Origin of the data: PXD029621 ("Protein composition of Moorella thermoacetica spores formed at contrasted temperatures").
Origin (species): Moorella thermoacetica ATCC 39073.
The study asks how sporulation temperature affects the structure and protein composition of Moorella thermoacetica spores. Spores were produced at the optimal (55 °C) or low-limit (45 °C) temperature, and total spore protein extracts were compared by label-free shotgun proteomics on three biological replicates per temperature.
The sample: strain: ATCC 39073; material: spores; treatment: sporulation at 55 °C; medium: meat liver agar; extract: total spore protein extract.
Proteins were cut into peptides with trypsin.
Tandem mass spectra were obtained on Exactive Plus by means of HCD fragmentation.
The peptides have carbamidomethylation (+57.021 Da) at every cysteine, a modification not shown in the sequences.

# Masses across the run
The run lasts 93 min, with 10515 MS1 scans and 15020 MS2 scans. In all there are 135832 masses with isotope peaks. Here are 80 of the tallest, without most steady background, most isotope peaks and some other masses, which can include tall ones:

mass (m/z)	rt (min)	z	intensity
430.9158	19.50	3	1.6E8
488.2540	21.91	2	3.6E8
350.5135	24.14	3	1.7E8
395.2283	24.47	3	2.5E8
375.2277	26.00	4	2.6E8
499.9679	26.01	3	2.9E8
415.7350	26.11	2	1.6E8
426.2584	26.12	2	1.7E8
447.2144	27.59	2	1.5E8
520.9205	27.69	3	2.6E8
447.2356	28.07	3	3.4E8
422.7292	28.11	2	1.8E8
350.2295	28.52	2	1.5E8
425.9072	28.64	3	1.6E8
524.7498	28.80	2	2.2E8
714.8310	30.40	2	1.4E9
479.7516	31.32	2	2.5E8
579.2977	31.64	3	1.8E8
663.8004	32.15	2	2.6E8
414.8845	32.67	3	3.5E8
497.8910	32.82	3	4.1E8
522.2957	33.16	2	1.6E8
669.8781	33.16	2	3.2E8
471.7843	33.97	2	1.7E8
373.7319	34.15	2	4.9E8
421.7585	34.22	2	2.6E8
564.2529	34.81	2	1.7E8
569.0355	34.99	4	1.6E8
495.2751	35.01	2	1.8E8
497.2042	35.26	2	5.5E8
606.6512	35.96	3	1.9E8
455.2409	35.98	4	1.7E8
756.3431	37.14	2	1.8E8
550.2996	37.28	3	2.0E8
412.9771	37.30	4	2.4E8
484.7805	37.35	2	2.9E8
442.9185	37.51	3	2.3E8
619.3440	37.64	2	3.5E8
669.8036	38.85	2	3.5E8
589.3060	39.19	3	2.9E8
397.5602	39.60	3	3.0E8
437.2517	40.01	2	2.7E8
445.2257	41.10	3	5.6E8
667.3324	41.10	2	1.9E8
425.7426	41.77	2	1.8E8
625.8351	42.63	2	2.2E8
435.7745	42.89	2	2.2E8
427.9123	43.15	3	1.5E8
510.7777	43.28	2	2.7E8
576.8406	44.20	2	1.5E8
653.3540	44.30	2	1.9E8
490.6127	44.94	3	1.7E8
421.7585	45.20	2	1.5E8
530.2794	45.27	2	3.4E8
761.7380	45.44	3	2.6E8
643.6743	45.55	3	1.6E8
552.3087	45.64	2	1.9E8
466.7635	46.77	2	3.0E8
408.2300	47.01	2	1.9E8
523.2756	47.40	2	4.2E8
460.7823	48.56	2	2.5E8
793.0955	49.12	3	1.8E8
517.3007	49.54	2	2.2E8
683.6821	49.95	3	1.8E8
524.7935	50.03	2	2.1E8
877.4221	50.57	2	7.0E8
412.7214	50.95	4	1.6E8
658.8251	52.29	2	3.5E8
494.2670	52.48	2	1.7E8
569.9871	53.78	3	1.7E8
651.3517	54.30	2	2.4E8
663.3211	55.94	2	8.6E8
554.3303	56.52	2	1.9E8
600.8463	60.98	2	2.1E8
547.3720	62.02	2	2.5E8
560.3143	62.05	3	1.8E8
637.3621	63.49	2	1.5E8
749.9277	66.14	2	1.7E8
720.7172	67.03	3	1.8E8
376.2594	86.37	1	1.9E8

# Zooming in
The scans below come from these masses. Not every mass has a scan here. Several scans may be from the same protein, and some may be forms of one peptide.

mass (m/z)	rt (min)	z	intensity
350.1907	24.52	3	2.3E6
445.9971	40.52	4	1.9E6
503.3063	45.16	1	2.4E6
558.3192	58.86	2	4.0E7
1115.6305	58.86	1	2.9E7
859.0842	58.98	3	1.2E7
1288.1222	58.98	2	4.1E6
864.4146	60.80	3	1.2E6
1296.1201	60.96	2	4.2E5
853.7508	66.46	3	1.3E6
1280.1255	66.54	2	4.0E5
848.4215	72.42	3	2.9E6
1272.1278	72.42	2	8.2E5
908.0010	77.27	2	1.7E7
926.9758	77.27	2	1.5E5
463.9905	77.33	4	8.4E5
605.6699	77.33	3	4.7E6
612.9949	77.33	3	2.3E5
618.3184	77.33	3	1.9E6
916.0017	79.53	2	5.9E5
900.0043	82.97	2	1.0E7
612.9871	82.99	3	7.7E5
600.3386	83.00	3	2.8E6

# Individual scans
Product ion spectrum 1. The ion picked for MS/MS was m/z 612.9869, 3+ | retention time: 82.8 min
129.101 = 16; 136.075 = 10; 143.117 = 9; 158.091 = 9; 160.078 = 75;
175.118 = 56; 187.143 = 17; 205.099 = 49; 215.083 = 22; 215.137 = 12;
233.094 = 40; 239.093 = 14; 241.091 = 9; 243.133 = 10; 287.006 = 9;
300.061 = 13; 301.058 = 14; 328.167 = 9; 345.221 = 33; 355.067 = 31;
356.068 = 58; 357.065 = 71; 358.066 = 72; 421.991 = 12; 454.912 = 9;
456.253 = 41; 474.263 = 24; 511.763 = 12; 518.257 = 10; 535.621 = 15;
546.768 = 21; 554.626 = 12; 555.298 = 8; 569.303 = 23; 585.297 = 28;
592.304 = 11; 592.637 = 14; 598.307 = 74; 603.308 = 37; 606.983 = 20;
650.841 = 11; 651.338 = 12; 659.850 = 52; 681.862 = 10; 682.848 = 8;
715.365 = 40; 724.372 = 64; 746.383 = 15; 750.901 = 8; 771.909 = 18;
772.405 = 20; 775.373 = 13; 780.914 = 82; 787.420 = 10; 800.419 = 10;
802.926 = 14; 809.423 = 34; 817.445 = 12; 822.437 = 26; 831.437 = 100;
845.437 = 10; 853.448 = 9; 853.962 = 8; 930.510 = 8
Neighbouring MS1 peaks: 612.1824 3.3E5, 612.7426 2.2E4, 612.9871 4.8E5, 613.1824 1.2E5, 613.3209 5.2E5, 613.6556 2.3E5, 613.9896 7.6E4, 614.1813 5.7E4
Interpretation: unidentified

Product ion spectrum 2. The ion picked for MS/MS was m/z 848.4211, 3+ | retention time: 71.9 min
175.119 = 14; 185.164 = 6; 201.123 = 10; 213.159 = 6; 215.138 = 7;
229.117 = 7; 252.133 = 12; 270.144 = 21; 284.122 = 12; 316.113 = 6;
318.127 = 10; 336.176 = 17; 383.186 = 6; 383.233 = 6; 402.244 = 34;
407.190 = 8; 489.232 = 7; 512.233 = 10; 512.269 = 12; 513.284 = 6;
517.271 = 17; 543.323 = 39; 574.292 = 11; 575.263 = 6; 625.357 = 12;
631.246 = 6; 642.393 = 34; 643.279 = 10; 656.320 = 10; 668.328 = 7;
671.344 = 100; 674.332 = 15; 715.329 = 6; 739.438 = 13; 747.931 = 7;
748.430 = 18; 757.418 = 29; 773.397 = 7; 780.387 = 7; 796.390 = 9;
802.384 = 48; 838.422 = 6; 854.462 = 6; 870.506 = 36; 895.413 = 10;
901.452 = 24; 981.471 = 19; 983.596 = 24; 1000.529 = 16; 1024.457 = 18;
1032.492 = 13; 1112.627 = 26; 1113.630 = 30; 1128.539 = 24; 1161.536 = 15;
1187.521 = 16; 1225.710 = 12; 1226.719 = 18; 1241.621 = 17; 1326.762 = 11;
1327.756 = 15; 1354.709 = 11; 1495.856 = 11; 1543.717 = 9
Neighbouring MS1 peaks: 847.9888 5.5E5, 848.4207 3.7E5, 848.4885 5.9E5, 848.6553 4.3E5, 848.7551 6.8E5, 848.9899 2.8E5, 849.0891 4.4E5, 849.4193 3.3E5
Interpretation: TTDVTGVVNLPEGVEMVMPGDNIR
Match probability: 99%
Protein: Elongation factor Tu (tuf, Q2RFP5)
Labelled peaks: 175.119 [y1] | 402.244 [y3] | 517.271 [y4] | 574.292 [y5] | 671.344 [y6] | 336.176 [y6^2] | 802.384 [y7] | 901.452 [y8] | 1032.492 [y9] | 1161.536 [y10] | 1543.717 [y14] | 318.127 [b3] | 575.263 [b6] | 674.332 [b7] | 773.397 [b8] | 1000.529 [b10] | 715.329 [y13-17^2] | 656.320 [b7-18] | 284.122 [int(PEG)] | 512.233 [int(PEGVE)]

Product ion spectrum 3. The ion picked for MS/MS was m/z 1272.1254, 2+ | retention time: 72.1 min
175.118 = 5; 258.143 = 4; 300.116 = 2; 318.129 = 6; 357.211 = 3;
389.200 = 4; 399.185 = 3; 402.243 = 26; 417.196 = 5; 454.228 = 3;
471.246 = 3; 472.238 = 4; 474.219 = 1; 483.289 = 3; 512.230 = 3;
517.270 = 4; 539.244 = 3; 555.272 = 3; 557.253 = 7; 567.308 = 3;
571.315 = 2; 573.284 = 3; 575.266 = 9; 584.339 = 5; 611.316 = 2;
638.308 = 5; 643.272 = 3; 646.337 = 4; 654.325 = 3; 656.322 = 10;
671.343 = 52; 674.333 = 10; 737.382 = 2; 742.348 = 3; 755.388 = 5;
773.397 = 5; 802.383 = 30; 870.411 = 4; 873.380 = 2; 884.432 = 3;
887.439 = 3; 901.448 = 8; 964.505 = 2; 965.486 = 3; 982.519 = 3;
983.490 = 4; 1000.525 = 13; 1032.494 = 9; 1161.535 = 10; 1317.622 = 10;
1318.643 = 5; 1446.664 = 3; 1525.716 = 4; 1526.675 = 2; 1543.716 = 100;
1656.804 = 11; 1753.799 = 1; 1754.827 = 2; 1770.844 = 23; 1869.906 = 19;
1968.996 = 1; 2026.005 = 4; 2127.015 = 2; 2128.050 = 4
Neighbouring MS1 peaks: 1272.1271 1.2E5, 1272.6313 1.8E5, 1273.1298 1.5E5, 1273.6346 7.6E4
Same neutral mass as scan 2, in a different charge state and at about the same time. Shared peaks include that scan's y3, y4, y6, y7, y8, y9, y10 and y14.
Interpretation: TTDVTGVVNLPEGVEMVMPGDNIR
Match probability: 99%
Protein: Elongation factor Tu (tuf, Q2RFP5)
Labelled peaks: 175.118 [y1] | 402.243 [y3] | 517.270 [y4] | 671.343 [y6] | 802.383 [y7] | 901.448 [y8] | 1032.494 [y9] | 1161.535 [y10] | 1317.622 [y12] | 1446.664 [y13] | 1543.716 [y14] | 1656.804 [y15] | 1770.844 [y16] | 1869.906 [y17] | 1968.996 [y18] | 2026.005 [y19] | 318.129 [b3] | 417.196 [b4] | 575.266 [b6] | 674.333 [b7] | 773.397 [b8] | 887.439 [b9] | 1000.525 [b10] | 654.325 [y6-17] | 884.432 [y8-17] | 1525.716 [y14-18] | 1526.675 [y14-17] | 1753.799 [y16-17] | 300.116 [b3-18] | 399.185 [b4-18] | 557.253 [b6-18] | 656.322 [b7-18] | 755.388 [b8-18] | 870.411 [b9-17] | 982.519 [b10-18] | 983.490 [b10-17] | 389.200 [a4] | 646.337 [a7] | 258.143 [int(VTG)] | 357.211 [int(VTGV)] | 454.228 [int(NLPE)] | 512.230 [int(PEGVE)] | 643.272 [int(PEGVEM)]

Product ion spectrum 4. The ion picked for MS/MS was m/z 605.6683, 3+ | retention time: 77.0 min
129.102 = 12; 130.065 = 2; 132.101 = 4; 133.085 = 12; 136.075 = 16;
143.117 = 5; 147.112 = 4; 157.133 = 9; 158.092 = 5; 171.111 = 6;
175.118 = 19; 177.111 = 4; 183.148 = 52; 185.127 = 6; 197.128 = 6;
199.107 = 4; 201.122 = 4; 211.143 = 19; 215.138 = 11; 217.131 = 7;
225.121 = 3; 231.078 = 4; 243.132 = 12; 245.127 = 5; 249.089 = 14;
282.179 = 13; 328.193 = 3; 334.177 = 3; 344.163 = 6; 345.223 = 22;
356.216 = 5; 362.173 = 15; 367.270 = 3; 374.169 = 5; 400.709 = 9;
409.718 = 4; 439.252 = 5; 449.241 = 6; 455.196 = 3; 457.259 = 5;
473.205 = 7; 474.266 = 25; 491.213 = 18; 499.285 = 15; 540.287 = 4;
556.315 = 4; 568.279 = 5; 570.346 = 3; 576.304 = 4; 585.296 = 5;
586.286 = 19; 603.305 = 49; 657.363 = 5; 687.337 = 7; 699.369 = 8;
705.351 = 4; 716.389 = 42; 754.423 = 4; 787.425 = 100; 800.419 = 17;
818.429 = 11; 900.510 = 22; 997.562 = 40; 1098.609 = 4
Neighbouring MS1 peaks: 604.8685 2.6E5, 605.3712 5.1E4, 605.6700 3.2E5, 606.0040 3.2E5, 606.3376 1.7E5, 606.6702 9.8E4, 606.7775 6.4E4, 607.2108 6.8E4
Interpretation: M[+15.9949]TIELITPIAIEEGLR
Match probability: 99%
Protein: Elongation factor Tu (tuf, Q2RFP5)
Labelled peaks: 175.118 [y1] | 345.223 [y3] | 474.266 [y4] | 603.305 [y5] | 716.389 [y6] | 787.425 [y7] | 900.510 [y8] | 997.562 [y9] | 499.285 [y9^2] | 1098.609 [y10] | 249.089 [b2] | 362.173 [b3] | 491.213 [b4] | 818.429 [b7] | 158.092 [y1-17] | 328.193 [y3-17] | 585.296 [y5-18] | 231.078 [b2-18] | 344.163 [b3-18] | 473.205 [b4-18] | 586.286 [b5-18] | 699.369 [b6-18] | 800.419 [b7-18] | 334.177 [a3] | 143.117 [int(GL-28)] | 157.133 [int(IA-28)] | 171.111 [int(GL)] | 183.148 [int(PI-28)] | 185.127 [int(IA)] | 197.128 [int(TI-18)] | 199.107 [int(TP)] | 211.143 [int(PI)] | 215.138 [int(TI)] | 225.121 [int(IE-18)] | 243.132 [int(IE)] | 282.179 [int(PIA)] | 356.216 [int(IEL)]

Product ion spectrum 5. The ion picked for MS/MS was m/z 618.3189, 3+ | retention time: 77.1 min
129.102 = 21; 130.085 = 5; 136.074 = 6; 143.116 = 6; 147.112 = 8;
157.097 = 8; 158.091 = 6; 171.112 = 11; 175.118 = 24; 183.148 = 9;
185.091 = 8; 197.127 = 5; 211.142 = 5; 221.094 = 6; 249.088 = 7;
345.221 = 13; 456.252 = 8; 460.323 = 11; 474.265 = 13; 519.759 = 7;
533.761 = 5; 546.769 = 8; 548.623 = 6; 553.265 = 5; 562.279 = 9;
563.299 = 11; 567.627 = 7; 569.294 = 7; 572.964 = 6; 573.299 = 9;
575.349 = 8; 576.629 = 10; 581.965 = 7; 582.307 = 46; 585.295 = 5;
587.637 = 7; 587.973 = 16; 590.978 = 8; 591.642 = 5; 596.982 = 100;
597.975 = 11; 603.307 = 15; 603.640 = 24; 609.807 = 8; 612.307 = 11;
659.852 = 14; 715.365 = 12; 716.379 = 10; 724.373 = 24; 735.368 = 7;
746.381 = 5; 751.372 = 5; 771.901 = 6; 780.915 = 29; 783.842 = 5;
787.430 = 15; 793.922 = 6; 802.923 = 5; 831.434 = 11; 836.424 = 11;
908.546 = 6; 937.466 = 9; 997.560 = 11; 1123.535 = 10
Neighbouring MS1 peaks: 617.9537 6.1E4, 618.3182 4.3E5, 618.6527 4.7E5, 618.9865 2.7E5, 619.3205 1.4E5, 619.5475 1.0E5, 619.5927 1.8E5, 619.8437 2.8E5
Relative to scan 4, the neutral mass is about 37.95 Da heavier. Recurring here: scan 4's b2, y1, y3, y4, y5, y6, y7 and y9.
Interpretation: M[+15.9949]TIELITPIAIEEGLR and a calcium ion in place of two protons (+37.947 Da), position not fixed by the fragments
Match probability: 90%
Protein: Elongation factor Tu (tuf, Q2RFP5)
Labelled peaks: 175.118 [y1] | 345.221 [y3] | 474.265 [y4] | 603.307 [y5] | 716.379 [y6] | 787.430 [y7] | 997.560 [y9] | 746.381 [y13^2] | 802.923 [y14^2] | 249.088 [b2] | 158.091 [y1-17] | 456.252 [y4-18] | 585.295 [y5-18] | 793.922 [y14-18^2] | 185.091 [b2-64] | 221.094 [a2] | 596.982 [p-64^3] | 612.307 [p-18^3]

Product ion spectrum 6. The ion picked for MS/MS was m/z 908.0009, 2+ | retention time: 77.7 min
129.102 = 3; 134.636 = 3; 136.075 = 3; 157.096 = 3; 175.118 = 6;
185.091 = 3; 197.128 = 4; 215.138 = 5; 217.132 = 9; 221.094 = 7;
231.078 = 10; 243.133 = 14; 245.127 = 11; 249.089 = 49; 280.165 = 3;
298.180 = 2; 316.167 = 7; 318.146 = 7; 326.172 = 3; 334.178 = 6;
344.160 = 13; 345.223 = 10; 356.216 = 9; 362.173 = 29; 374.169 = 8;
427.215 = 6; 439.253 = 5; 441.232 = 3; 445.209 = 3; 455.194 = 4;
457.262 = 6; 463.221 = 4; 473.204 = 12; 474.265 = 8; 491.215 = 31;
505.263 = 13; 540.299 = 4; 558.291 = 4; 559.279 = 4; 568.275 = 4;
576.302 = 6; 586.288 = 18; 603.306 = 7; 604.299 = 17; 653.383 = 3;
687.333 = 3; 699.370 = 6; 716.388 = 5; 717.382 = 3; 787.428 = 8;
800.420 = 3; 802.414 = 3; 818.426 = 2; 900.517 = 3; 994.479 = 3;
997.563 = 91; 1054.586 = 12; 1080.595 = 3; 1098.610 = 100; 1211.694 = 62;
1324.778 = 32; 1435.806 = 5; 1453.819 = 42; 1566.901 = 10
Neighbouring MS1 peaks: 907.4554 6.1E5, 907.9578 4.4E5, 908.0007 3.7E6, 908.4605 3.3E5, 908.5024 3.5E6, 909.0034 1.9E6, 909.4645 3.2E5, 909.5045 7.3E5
The same neutral mass as scan 4, in a different charge state. The peaks in common include scan 4's y3, y4, y5, y6, y7, y8, y9 and y10.
Interpretation: M[+15.9949]TIELITPIAIEEGLR
Match probability: 99%
Protein: Elongation factor Tu (tuf, Q2RFP5)
Labelled peaks: 175.118 [y1] | 345.223 [y3] | 474.265 [y4] | 603.306 [y5] | 716.388 [y6] | 787.428 [y7] | 900.517 [y8] | 997.563 [y9] | 1098.610 [y10] | 1211.694 [y11] | 1324.778 [y12] | 1453.819 [y13] | 1566.901 [y14] | 249.089 [b2] | 362.173 [b3] | 491.215 [b4] | 604.299 [b5] | 717.382 [b6] | 818.426 [b7] | 1080.595 [y10-18] | 1435.806 [y13-18] | 185.091 [b2-64] | 231.078 [b2-18] | 344.160 [b3-18] | 427.215 [b4-64] | 473.204 [b4-18] | 540.299 [b5-64] | 586.288 [b5-18] | 653.383 [b6-64] | 699.370 [b6-18] | 800.420 [b7-18] | 221.094 [a2] | 334.178 [a3] | 463.221 [a4] | 576.302 [a5] | 197.128 [int(TI-18)] | 215.138 [int(TI)] | 243.133 [int(IE)] | 356.216 [int(IEL)] | 457.262 [int(TIEL)]

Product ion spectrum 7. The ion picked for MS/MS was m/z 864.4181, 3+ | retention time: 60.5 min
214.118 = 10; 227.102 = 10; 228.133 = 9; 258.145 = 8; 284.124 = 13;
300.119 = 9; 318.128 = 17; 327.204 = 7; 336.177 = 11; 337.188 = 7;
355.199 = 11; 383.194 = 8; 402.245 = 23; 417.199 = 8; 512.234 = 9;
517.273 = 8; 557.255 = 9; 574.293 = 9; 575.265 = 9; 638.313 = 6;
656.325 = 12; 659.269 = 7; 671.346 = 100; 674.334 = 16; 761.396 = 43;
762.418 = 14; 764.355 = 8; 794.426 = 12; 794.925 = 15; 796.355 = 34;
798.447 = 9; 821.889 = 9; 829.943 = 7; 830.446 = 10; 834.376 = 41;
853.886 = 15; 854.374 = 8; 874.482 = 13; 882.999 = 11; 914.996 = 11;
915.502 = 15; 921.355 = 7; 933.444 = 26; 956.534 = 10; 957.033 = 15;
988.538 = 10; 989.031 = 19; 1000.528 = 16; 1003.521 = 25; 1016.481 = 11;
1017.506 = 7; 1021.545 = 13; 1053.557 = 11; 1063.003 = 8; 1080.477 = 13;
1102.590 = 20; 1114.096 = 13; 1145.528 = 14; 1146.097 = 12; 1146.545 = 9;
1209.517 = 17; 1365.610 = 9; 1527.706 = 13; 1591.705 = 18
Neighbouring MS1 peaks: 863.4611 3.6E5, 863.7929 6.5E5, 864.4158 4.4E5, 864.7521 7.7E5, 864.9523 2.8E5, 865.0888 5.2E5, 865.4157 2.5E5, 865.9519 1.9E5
Compared with scan 2, this peptide measures about 47.99 Da heavier. The peaks in common include that scan's b6, b7, b10, y3, y4, y5, y6 and y6^2. Shifted by that mass: scan 2's y9 to 1080.477, y10 to 1209.517, y14 to 1591.705.
Interpretation: TTDVTGVVNLPEGVEM[+15.9949]VM[+31.9898]PGDNIR
Match probability: 90%
Protein: Elongation factor Tu (tuf, Q2RFP5)
Labelled peaks: 402.245 [y3] | 517.273 [y4] | 574.293 [y5] | 671.346 [y6] | 336.177 [y6^2] | 834.376 [y7] | 933.444 [y8] | 1080.477 [y9] | 1209.517 [y10] | 1365.610 [y12] | 1591.705 [y14] | 796.355 [y14^2] | 318.128 [b3] | 417.199 [b4] | 575.265 [b6] | 674.334 [b7] | 1000.528 [b10] | 1016.481 [y9-64] | 1145.528 [y10-64] | 1527.706 [y14-64] | 764.355 [y14-64^2] | 300.119 [b3-18] | 557.255 [b6-18] | 656.325 [b7-18] | 214.118 [int(VN)] | 227.102 [int(PE)] | 228.133 [int(NL)] | 258.145 [int(VTG)] | 284.124 [int(PEG)] | 327.204 [int(VNL)] | 383.194 [int(PEGV)] | 512.234 [int(PEGVE)] | 659.269 [int(PEGVEM[+15.9949])]

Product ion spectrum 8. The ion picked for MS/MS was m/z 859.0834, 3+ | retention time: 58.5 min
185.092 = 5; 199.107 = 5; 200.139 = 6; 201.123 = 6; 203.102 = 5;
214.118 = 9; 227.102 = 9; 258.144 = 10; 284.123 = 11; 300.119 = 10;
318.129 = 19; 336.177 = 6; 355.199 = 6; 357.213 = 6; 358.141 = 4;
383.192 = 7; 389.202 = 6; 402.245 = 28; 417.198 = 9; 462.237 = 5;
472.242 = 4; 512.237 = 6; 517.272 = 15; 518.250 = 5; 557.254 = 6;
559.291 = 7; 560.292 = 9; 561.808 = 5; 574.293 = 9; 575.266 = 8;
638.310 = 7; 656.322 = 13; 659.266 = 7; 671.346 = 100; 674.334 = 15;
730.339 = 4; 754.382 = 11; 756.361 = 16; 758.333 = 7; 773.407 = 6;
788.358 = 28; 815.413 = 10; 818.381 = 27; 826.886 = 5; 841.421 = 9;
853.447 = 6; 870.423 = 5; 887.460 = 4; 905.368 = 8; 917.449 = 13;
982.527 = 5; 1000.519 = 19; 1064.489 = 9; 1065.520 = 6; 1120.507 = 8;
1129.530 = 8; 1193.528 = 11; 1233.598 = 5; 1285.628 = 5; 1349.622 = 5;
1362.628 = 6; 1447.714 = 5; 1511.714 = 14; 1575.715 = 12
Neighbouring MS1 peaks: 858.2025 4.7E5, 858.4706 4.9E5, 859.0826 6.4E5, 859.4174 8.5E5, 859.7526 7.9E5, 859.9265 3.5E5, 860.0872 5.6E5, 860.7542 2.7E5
Compared with scan 7, the neutral mass is about 16.00 Da lighter. Recurring here: scan 7's b4, b6, b7, y3, y4, y5, y6 and y6^2. Shifted by that mass: that scan's y7 to 818.381, y8 to 917.449, y9 to 1064.489, y10 to 1193.528, y12 to 1349.622.
Interpretation: TTDVTGVVNLPEGVEM[+15.9949]VM[+15.9949]PGDNIR
Match probability: 99%
Protein: Elongation factor Tu (tuf, Q2RFP5)
Labelled peaks: 402.245 [y3] | 517.272 [y4] | 574.293 [y5] | 671.346 [y6] | 336.177 [y6^2] | 818.381 [y7] | 917.449 [y8] | 1064.489 [y9] | 1193.528 [y10] | 1349.622 [y12] | 1575.715 [y14] | 788.358 [y14^2] | 203.102 [b2] | 318.129 [b3] | 417.198 [b4] | 518.250 [b5] | 575.266 [b6] | 674.334 [b7] | 773.407 [b8] | 754.382 [y7-64] | 853.447 [y8-64] | 1129.530 [y10-64] | 1511.714 [y14-64] | 756.361 [y14-64^2] | 185.092 [b2-18] | 300.119 [b3-18] | 557.254 [b6-18] | 656.322 [b7-18] | 870.423 [b9-17] | 982.527 [b10-18] | 389.202 [a4] | 199.107 [int(PE-28)] | 201.123 [int(VT)] | 214.118 [int(VN)] | 227.102 [int(PE)] | 258.144 [int(VTG)] | 284.123 [int(PEG)] | 357.213 [int(VTGV)] | 383.192 [int(PEGV)] | 512.237 [int(PEGVE)] | 659.266 [int(PEGVEM[+15.9949])]

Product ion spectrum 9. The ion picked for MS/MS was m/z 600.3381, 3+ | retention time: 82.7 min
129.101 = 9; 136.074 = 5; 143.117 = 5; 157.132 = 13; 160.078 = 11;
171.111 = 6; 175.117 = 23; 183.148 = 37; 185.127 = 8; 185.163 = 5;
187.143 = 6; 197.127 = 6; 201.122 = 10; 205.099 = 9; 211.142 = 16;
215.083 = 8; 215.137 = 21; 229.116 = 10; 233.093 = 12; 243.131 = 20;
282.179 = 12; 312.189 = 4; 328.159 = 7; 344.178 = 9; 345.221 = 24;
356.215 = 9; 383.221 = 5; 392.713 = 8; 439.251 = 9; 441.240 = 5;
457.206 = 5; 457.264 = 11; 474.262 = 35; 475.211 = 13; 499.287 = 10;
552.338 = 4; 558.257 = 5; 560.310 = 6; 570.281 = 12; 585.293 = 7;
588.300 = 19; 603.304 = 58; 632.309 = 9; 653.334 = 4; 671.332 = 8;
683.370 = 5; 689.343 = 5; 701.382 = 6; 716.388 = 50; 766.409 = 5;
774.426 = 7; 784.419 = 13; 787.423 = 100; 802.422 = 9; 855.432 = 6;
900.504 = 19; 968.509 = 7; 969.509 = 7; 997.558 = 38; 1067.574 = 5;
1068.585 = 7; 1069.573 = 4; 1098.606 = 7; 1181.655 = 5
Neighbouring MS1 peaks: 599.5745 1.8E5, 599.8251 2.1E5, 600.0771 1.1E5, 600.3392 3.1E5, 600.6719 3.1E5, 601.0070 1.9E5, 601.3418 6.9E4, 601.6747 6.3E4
Compared with scan 4, this peptide measures about 15.99 Da lighter. The peaks in common include scan 4's y4, y5, y6, y7, y8, y9, y9^2 and y10. Moved by the same mass: that scan's b2 to 233.093.
Interpretation: MTIELITPIAIEEGLR
Match probability: 99%
Protein: Elongation factor Tu (tuf, Q2RFP5)
Labelled peaks: 175.117 [y1] | 345.221 [y3] | 474.262 [y4] | 603.304 [y5] | 716.388 [y6] | 787.423 [y7] | 900.504 [y8] | 997.558 [y9] | 499.287 [y9^2] | 1098.606 [y10] | 233.093 [b2] | 588.300 [b5] | 701.382 [b6] | 585.293 [y5-18] | 215.083 [b2-18] | 457.206 [b4-18] | 683.370 [b6-18] | 784.419 [b7-18] | 205.099 [a2] | 143.117 [int(GL-28)] | 157.132 [int(IA-28)] | 171.111 [int(GL)] | 183.148 [int(PI-28)] | 185.127 [int(IA)] | 187.143 [int(TI-28)] | 197.127 [int(TI-18)] | 211.142 [int(PI)] | 215.137 [int(TI)] | 243.131 [int(IE)] | 282.179 [int(PIA)] | 312.189 [int(ITP)] | 344.178 [int(TIE)] | 356.215 [int(IEL)] | 457.264 [int(TIEL)]

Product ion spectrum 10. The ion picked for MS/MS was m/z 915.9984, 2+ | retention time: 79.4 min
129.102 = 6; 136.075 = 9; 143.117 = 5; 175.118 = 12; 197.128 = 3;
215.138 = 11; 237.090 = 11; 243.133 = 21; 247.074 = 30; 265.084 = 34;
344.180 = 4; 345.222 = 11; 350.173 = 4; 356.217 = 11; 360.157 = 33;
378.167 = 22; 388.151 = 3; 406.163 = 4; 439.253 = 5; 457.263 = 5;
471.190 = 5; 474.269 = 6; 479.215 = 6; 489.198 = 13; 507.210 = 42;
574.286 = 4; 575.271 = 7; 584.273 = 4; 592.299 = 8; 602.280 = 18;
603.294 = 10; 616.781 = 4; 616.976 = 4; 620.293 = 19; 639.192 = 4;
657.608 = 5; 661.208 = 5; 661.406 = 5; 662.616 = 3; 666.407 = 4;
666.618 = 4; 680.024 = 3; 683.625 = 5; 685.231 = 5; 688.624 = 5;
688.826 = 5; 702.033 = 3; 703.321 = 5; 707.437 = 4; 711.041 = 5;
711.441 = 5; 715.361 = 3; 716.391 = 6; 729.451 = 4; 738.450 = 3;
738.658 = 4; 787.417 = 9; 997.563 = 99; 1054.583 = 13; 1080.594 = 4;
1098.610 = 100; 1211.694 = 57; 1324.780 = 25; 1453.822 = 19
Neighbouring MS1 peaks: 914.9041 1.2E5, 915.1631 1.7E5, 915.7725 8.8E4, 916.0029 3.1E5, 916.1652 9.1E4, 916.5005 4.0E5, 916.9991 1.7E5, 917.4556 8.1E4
Relative to scan 9, the neutral mass is about 31.99 Da heavier. Recurring here: that scan's y1, y3, y4, y6, y9 and y10. Moved by the same mass: scan 9's b2 to 265.084, b5 to 620.293.
Interpretation: M[+31.9898]TIELITPIAIEEGLR
Match probability: 90%
Protein: Elongation factor Tu (tuf, Q2RFP5)
Labelled peaks: 175.118 [y1] | 345.222 [y3] | 474.269 [y4] | 716.391 [y6] | 997.563 [y9] | 1098.610 [y10] | 1211.694 [y11] | 1324.780 [y12] | 1453.822 [y13] | 265.084 [b2] | 378.167 [b3] | 507.210 [b4] | 620.293 [b5] | 1080.594 [y10-18] | 247.074 [b2-18] | 360.157 [b3-18] | 489.198 [b4-18] | 602.280 [b5-18] | 715.361 [b6-18] | 237.090 [a2] | 350.173 [a3] | 479.215 [a4] | 592.299 [a5] | 197.128 [int(TI-18)] | 215.138 [int(TI)] | 243.133 [int(IE)] | 344.180 [int(TIE)] | 356.217 [int(IEL)] | 457.263 [int(TIEL)]

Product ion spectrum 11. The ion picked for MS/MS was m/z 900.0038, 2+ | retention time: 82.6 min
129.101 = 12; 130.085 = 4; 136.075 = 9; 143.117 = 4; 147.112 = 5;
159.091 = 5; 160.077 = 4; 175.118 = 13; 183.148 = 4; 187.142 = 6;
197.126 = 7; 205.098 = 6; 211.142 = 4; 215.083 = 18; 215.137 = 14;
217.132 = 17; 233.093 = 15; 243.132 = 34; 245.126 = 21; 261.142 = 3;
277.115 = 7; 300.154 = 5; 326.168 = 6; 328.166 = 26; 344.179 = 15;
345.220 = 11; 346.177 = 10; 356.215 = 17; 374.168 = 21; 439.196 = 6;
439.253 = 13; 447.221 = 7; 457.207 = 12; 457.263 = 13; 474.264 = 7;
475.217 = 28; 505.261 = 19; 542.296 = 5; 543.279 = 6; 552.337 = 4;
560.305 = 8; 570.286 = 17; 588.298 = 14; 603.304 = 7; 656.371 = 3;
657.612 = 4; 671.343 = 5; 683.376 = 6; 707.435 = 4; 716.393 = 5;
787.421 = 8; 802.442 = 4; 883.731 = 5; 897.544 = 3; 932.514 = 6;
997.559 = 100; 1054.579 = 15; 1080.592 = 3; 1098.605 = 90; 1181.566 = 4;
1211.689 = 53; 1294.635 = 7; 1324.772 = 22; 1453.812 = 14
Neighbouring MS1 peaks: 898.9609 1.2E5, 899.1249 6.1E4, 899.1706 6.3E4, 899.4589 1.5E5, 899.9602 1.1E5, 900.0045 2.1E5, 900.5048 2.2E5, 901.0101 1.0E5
The same neutral mass as scan 9, at another charge and at about the same time. Shared peaks include scan 9's y1, y3, y4, y5, y6, y7, y9 and y10.
Interpretation: MTIELITPIAIEEGLR
Match probability: 99%
Protein: Elongation factor Tu (tuf, Q2RFP5)
Labelled peaks: 175.118 [y1] | 345.220 [y3] | 474.264 [y4] | 603.304 [y5] | 716.393 [y6] | 787.421 [y7] | 997.559 [y9] | 1098.605 [y10] | 1211.689 [y11] | 1324.772 [y12] | 1453.812 [y13] | 233.093 [b2] | 346.177 [b3] | 475.217 [b4] | 588.298 [b5] | 1080.592 [y10-18] | 215.083 [b2-18] | 328.166 [b3-18] | 457.207 [b4-18] | 570.286 [b5-18] | 683.376 [b6-18] | 205.098 [a2] | 447.221 [a4] | 560.305 [a5] | 183.148 [int(PI-28)] | 187.142 [int(TI-28)] | 197.126 [int(TI-18)] | 211.142 [int(PI)] | 215.137 [int(TI)] | 243.132 [int(IE)] | 300.154 [int(EGL)] | 326.168 [int(TIE-18)] | 344.179 [int(TIE)] | 356.215 [int(IEL)] | 457.263 [int(TIEL)]

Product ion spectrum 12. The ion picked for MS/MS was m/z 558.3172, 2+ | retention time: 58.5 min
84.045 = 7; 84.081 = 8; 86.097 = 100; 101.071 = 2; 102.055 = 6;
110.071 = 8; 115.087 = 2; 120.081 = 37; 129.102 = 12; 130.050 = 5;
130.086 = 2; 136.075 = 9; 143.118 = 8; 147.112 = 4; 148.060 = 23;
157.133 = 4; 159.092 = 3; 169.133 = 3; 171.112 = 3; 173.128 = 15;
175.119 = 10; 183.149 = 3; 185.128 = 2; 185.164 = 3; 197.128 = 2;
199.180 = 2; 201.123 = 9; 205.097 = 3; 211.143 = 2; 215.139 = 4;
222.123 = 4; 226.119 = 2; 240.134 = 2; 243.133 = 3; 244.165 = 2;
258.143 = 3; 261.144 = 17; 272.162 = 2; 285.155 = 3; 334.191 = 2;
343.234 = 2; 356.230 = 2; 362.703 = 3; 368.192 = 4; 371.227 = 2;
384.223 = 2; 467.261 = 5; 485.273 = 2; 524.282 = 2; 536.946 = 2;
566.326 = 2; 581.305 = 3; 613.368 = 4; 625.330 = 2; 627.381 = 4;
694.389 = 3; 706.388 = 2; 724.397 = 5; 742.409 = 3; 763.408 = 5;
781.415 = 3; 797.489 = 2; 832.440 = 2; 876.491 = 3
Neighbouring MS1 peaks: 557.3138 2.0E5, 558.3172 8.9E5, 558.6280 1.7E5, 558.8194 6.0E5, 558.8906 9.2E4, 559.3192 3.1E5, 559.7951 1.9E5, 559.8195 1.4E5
Interpretation: TVGAGVVTGIIE
Match probability: 99%
Protein: Elongation factor Tu (tuf, Q2RFP5)
Labelled peaks: 148.060 [y1] | 261.144 [y2] | 201.123 [b2] | 258.143 [b3] | 485.273 [b6] | 742.409 [b9] | 130.050 [y1-18] | 243.133 [y2-18] | 240.134 [b3-18] | 368.192 [b5-18] | 467.261 [b6-18] | 566.326 [b7-18] | 724.397 [b9-18] | 173.128 [a2] | 143.118 [int(GI-28)] | 171.112 [int(GI)] | 272.162 [int(TGI)] | 285.155 [int(VGAG)] | 371.227 [int(VTGI)] | 84.045 [imm. E-18] | 86.097 [imm. L/I] | 102.055 [imm. E]

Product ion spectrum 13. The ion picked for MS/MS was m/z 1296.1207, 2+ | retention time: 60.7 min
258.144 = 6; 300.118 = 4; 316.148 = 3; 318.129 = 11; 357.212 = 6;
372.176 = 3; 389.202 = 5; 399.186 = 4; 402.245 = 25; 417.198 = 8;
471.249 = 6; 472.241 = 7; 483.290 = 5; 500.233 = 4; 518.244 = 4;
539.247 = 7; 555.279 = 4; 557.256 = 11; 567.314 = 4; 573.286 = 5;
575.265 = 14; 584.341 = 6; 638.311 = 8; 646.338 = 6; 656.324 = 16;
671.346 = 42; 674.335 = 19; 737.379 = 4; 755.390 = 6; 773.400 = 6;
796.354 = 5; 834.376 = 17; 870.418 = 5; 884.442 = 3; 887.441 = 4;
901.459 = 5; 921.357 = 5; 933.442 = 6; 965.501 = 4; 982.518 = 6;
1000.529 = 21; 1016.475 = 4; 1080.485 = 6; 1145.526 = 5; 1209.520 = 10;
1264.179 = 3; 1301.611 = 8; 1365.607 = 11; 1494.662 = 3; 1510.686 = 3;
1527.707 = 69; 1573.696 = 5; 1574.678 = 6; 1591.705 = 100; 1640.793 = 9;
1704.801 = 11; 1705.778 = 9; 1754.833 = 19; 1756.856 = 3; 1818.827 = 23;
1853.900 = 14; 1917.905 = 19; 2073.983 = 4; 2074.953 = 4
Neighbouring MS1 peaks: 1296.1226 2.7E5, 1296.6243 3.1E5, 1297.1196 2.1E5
Same neutral mass as scan 7, at another charge and at about the same time. The peaks in common include that scan's y6, y7, y8, y9, y10, y12, y14 and y14^2.
Interpretation: TTDVTGVVNLPEGVEM[+15.9949]VM[+31.9898]PGDNIR
Match probability: 90%
Protein: Elongation factor Tu (tuf, Q2RFP5)
Labelled peaks: 402.245 [y3] | 671.346 [y6] | 834.376 [y7] | 933.442 [y8] | 1080.485 [y9] | 1209.520 [y10] | 1365.607 [y12] | 1494.662 [y13] | 1591.705 [y14] | 796.354 [y14^2] | 1704.801 [y15] | 1818.827 [y16] | 1917.905 [y17] | 2073.983 [y19] | 318.129 [b3] | 417.198 [b4] | 518.244 [b5] | 575.265 [b6] | 674.335 [b7] | 773.400 [b8] | 887.441 [b9] | 1000.529 [b10] | 2074.953 [b20] | 1016.475 [y9-64] | 1145.526 [y10-64] | 1301.611 [y12-64] | 1527.707 [y14-64] | 1573.696 [y14-18] | 1574.678 [y14-17] | 1754.833 [y16-64] | 1853.900 [y17-64] | 300.118 [b3-18] | 399.186 [b4-18] | 500.233 [b5-18] | 557.256 [b6-18] | 656.324 [b7-18] | 755.390 [b8-18] | 870.418 [b9-17] | 982.518 [b10-18] | 1640.793 [b16-18] | 389.202 [a4] | 646.338 [a7] | 258.144 [int(VTG)] | 316.148 [int(TDV)] | 357.212 [int(VTGV)]

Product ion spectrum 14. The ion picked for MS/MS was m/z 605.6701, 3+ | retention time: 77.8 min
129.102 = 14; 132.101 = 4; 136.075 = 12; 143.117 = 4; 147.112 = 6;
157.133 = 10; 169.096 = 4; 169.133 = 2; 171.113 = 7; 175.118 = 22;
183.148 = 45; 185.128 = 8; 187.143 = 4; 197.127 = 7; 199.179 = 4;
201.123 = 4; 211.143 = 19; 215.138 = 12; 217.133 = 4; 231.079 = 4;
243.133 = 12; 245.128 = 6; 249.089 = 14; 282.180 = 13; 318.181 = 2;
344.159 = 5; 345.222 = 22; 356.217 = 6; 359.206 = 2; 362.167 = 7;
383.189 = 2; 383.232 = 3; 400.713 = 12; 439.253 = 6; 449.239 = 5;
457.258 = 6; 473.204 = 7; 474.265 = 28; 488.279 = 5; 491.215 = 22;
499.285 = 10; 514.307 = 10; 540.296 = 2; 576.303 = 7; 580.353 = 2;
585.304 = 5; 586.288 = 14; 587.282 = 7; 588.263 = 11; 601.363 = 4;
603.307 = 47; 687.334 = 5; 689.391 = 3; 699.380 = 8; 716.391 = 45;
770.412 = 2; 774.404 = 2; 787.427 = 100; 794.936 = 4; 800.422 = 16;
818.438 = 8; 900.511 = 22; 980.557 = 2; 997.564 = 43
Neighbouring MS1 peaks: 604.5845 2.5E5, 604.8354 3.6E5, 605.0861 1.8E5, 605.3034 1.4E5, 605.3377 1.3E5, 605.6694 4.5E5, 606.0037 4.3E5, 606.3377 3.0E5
Same neutral mass as scan 6, in a different charge state and at about the same time. Recurring here: that scan's y1, y3, y4, y5, y6, y7, y8 and y9.
Interpretation: M[+15.9949]TIELITPIAIEEGLR
Match probability: 99%
Protein: Elongation factor Tu (tuf, Q2RFP5)
Labelled peaks: 175.118 [y1] | 345.222 [y3] | 474.265 [y4] | 603.307 [y5] | 716.391 [y6] | 787.427 [y7] | 900.511 [y8] | 997.564 [y9] | 499.285 [y9^2] | 249.089 [b2] | 491.215 [b4] | 231.079 [b2-18] | 344.159 [b3-18] | 473.204 [b4-18] | 540.296 [b5-64] | 586.288 [b5-18] | 800.422 [b7-18] | 143.117 [int(GL-28)] | 157.133 [int(IA-28)] | 171.113 [int(GL)] | 183.148 [int(PI-28)] | 185.128 [int(IA)] | 187.143 [int(TI-28)] | 197.127 [int(TI-18)] | 211.143 [int(PI)] | 215.138 [int(TI)] | 243.133 [int(IE)] | 282.180 [int(PIA)] | 356.217 [int(IEL)]

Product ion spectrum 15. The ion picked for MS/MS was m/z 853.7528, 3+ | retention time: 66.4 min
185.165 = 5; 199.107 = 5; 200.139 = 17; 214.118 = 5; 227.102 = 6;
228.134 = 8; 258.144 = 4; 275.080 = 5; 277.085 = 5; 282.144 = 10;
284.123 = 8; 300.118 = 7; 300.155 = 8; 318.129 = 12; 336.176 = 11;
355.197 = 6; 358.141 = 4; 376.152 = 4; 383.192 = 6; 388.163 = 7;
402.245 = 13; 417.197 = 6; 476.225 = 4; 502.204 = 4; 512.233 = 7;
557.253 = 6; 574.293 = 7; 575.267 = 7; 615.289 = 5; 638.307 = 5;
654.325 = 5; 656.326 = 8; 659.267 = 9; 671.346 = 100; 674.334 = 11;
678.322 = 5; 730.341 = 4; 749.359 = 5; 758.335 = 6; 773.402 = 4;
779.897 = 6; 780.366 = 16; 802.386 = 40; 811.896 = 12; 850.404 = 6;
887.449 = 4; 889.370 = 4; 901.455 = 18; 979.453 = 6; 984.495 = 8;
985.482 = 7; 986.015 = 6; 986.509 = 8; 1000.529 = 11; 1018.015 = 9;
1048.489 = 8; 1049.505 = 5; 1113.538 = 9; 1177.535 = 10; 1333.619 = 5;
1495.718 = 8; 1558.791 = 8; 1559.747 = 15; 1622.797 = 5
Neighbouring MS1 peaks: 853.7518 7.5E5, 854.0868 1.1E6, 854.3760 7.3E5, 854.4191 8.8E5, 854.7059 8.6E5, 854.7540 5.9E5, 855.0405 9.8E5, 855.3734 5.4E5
Compared with scan 8, this peptide measures about 15.99 Da lighter. Recurring here: scan 8's b4, b6, b7, b8, y3, y5, y6 and y6^2. Shifted by that mass: that scan's y7 to 802.386, y8 to 901.455, y9 to 1048.489, y10 to 1177.535, y12 to 1333.619.
Interpretation: TTDVTGVVNLPEGVEM[+15.9949]VMPGDNIR
Match probability: 99%
Protein: Elongation factor Tu (tuf, Q2RFP5)
Labelled peaks: 402.245 [y3] | 574.293 [y5] | 671.346 [y6] | 336.176 [y6^2] | 802.386 [y7] | 901.455 [y8] | 1048.489 [y9] | 1177.535 [y10] | 1333.619 [y12] | 780.366 [y14^2] | 318.129 [b3] | 417.197 [b4] | 575.267 [b6] | 674.334 [b7] | 773.402 [b8] | 887.449 [b9] | 1000.529 [b10] | 654.325 [y6-17] | 984.495 [y9-64] | 1113.538 [y10-64] | 1495.718 [y14-64] | 300.118 [b3-18] | 557.253 [b6-18] | 656.326 [b7-18] | 199.107 [int(PE-28)] | 200.139 [int(NL-28)] | 214.118 [int(VN)] | 227.102 [int(PE)] | 228.134 [int(NL)] | 258.144 [int(VTG)] | 277.085 [int(EM[+15.9949])] | 284.123 [int(PEG)] | 358.141 [int(VEM[+15.9949]-18)] | 376.152 [int(VEM[+15.9949])] | 383.192 [int(PEGV)] | 512.233 [int(PEGVE)] | 659.267 [int(PEGVEM[+15.9949])]

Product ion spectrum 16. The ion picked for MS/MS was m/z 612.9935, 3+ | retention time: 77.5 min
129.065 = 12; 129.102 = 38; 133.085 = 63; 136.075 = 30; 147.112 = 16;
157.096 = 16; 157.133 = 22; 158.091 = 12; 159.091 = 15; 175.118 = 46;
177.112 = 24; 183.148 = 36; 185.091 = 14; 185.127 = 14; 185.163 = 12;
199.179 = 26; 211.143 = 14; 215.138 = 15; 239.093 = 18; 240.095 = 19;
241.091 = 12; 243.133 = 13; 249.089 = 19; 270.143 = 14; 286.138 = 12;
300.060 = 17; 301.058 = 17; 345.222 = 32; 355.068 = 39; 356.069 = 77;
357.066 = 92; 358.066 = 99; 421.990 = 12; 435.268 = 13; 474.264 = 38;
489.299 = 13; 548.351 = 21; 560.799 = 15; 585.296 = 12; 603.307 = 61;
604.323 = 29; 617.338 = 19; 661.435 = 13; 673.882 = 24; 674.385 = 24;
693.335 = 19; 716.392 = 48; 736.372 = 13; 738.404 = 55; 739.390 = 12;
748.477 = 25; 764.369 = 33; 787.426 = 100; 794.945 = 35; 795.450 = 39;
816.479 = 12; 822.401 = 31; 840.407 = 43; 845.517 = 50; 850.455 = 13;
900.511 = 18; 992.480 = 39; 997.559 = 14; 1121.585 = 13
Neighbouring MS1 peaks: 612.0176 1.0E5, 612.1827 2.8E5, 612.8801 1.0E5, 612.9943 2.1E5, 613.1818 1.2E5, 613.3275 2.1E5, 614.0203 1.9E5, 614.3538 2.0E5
Interpretation: unassigned

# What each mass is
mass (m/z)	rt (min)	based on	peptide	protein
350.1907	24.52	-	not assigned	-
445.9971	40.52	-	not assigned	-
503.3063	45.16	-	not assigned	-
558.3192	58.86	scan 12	TVGAGVVTGIIE	tuf
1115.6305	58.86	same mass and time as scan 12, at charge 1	TVGAGVVTGIIE	tuf
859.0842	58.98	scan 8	TTDVTGVVNLPEGVEM[+15.9949]VM[+15.9949]PGDNIR	tuf
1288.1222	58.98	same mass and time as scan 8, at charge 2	TTDVTGVVNLPEGVEM[+15.9949]VM[+15.9949]PGDNIR	tuf
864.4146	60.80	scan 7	TTDVTGVVNLPEGVEM[+15.9949]VM[+31.9898]PGDNIR	tuf
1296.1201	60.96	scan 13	TTDVTGVVNLPEGVEM[+15.9949]VM[+31.9898]PGDNIR	tuf
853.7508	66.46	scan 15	TTDVTGVVNLPEGVEM[+15.9949]VMPGDNIR	tuf
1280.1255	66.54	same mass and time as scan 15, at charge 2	TTDVTGVVNLPEGVEM[+15.9949]VMPGDNIR	tuf
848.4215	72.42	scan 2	TTDVTGVVNLPEGVEMVMPGDNIR	tuf
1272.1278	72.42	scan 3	TTDVTGVVNLPEGVEMVMPGDNIR	tuf
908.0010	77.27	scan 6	M[+15.9949]TIELITPIAIEEGLR	tuf
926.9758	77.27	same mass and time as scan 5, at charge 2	M[+15.9949]TIELITPIAIEEGLR and a calcium ion in place of two protons (+37.947 Da), position not fixed by the fragments	tuf
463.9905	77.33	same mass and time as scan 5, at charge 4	M[+15.9949]TIELITPIAIEEGLR, carrying a calcium ion in place of two protons (+37.947 Da) at an undetermined site	tuf
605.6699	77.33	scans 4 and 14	M[+15.9949]TIELITPIAIEEGLR	tuf
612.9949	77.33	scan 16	not assigned	-
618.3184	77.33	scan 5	M[+15.9949]TIELITPIAIEEGLR and a calcium ion in place of two protons (+37.947 Da), position not fixed by the fragments	tuf
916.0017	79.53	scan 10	M[+31.9898]TIELITPIAIEEGLR	tuf
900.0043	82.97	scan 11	MTIELITPIAIEEGLR	tuf
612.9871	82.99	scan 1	not assigned	-
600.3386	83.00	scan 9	MTIELITPIAIEEGLR	tuf

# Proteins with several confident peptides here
- Scans 2, 3, 4, 5, 6, 7, 8, 9, 10, 11, 12, 13, 14 and 15: 3 peptides of Elongation factor Tu (tuf, Q2RFP5). These scans cover residues 341-380 and 389-400 of its 400 residues.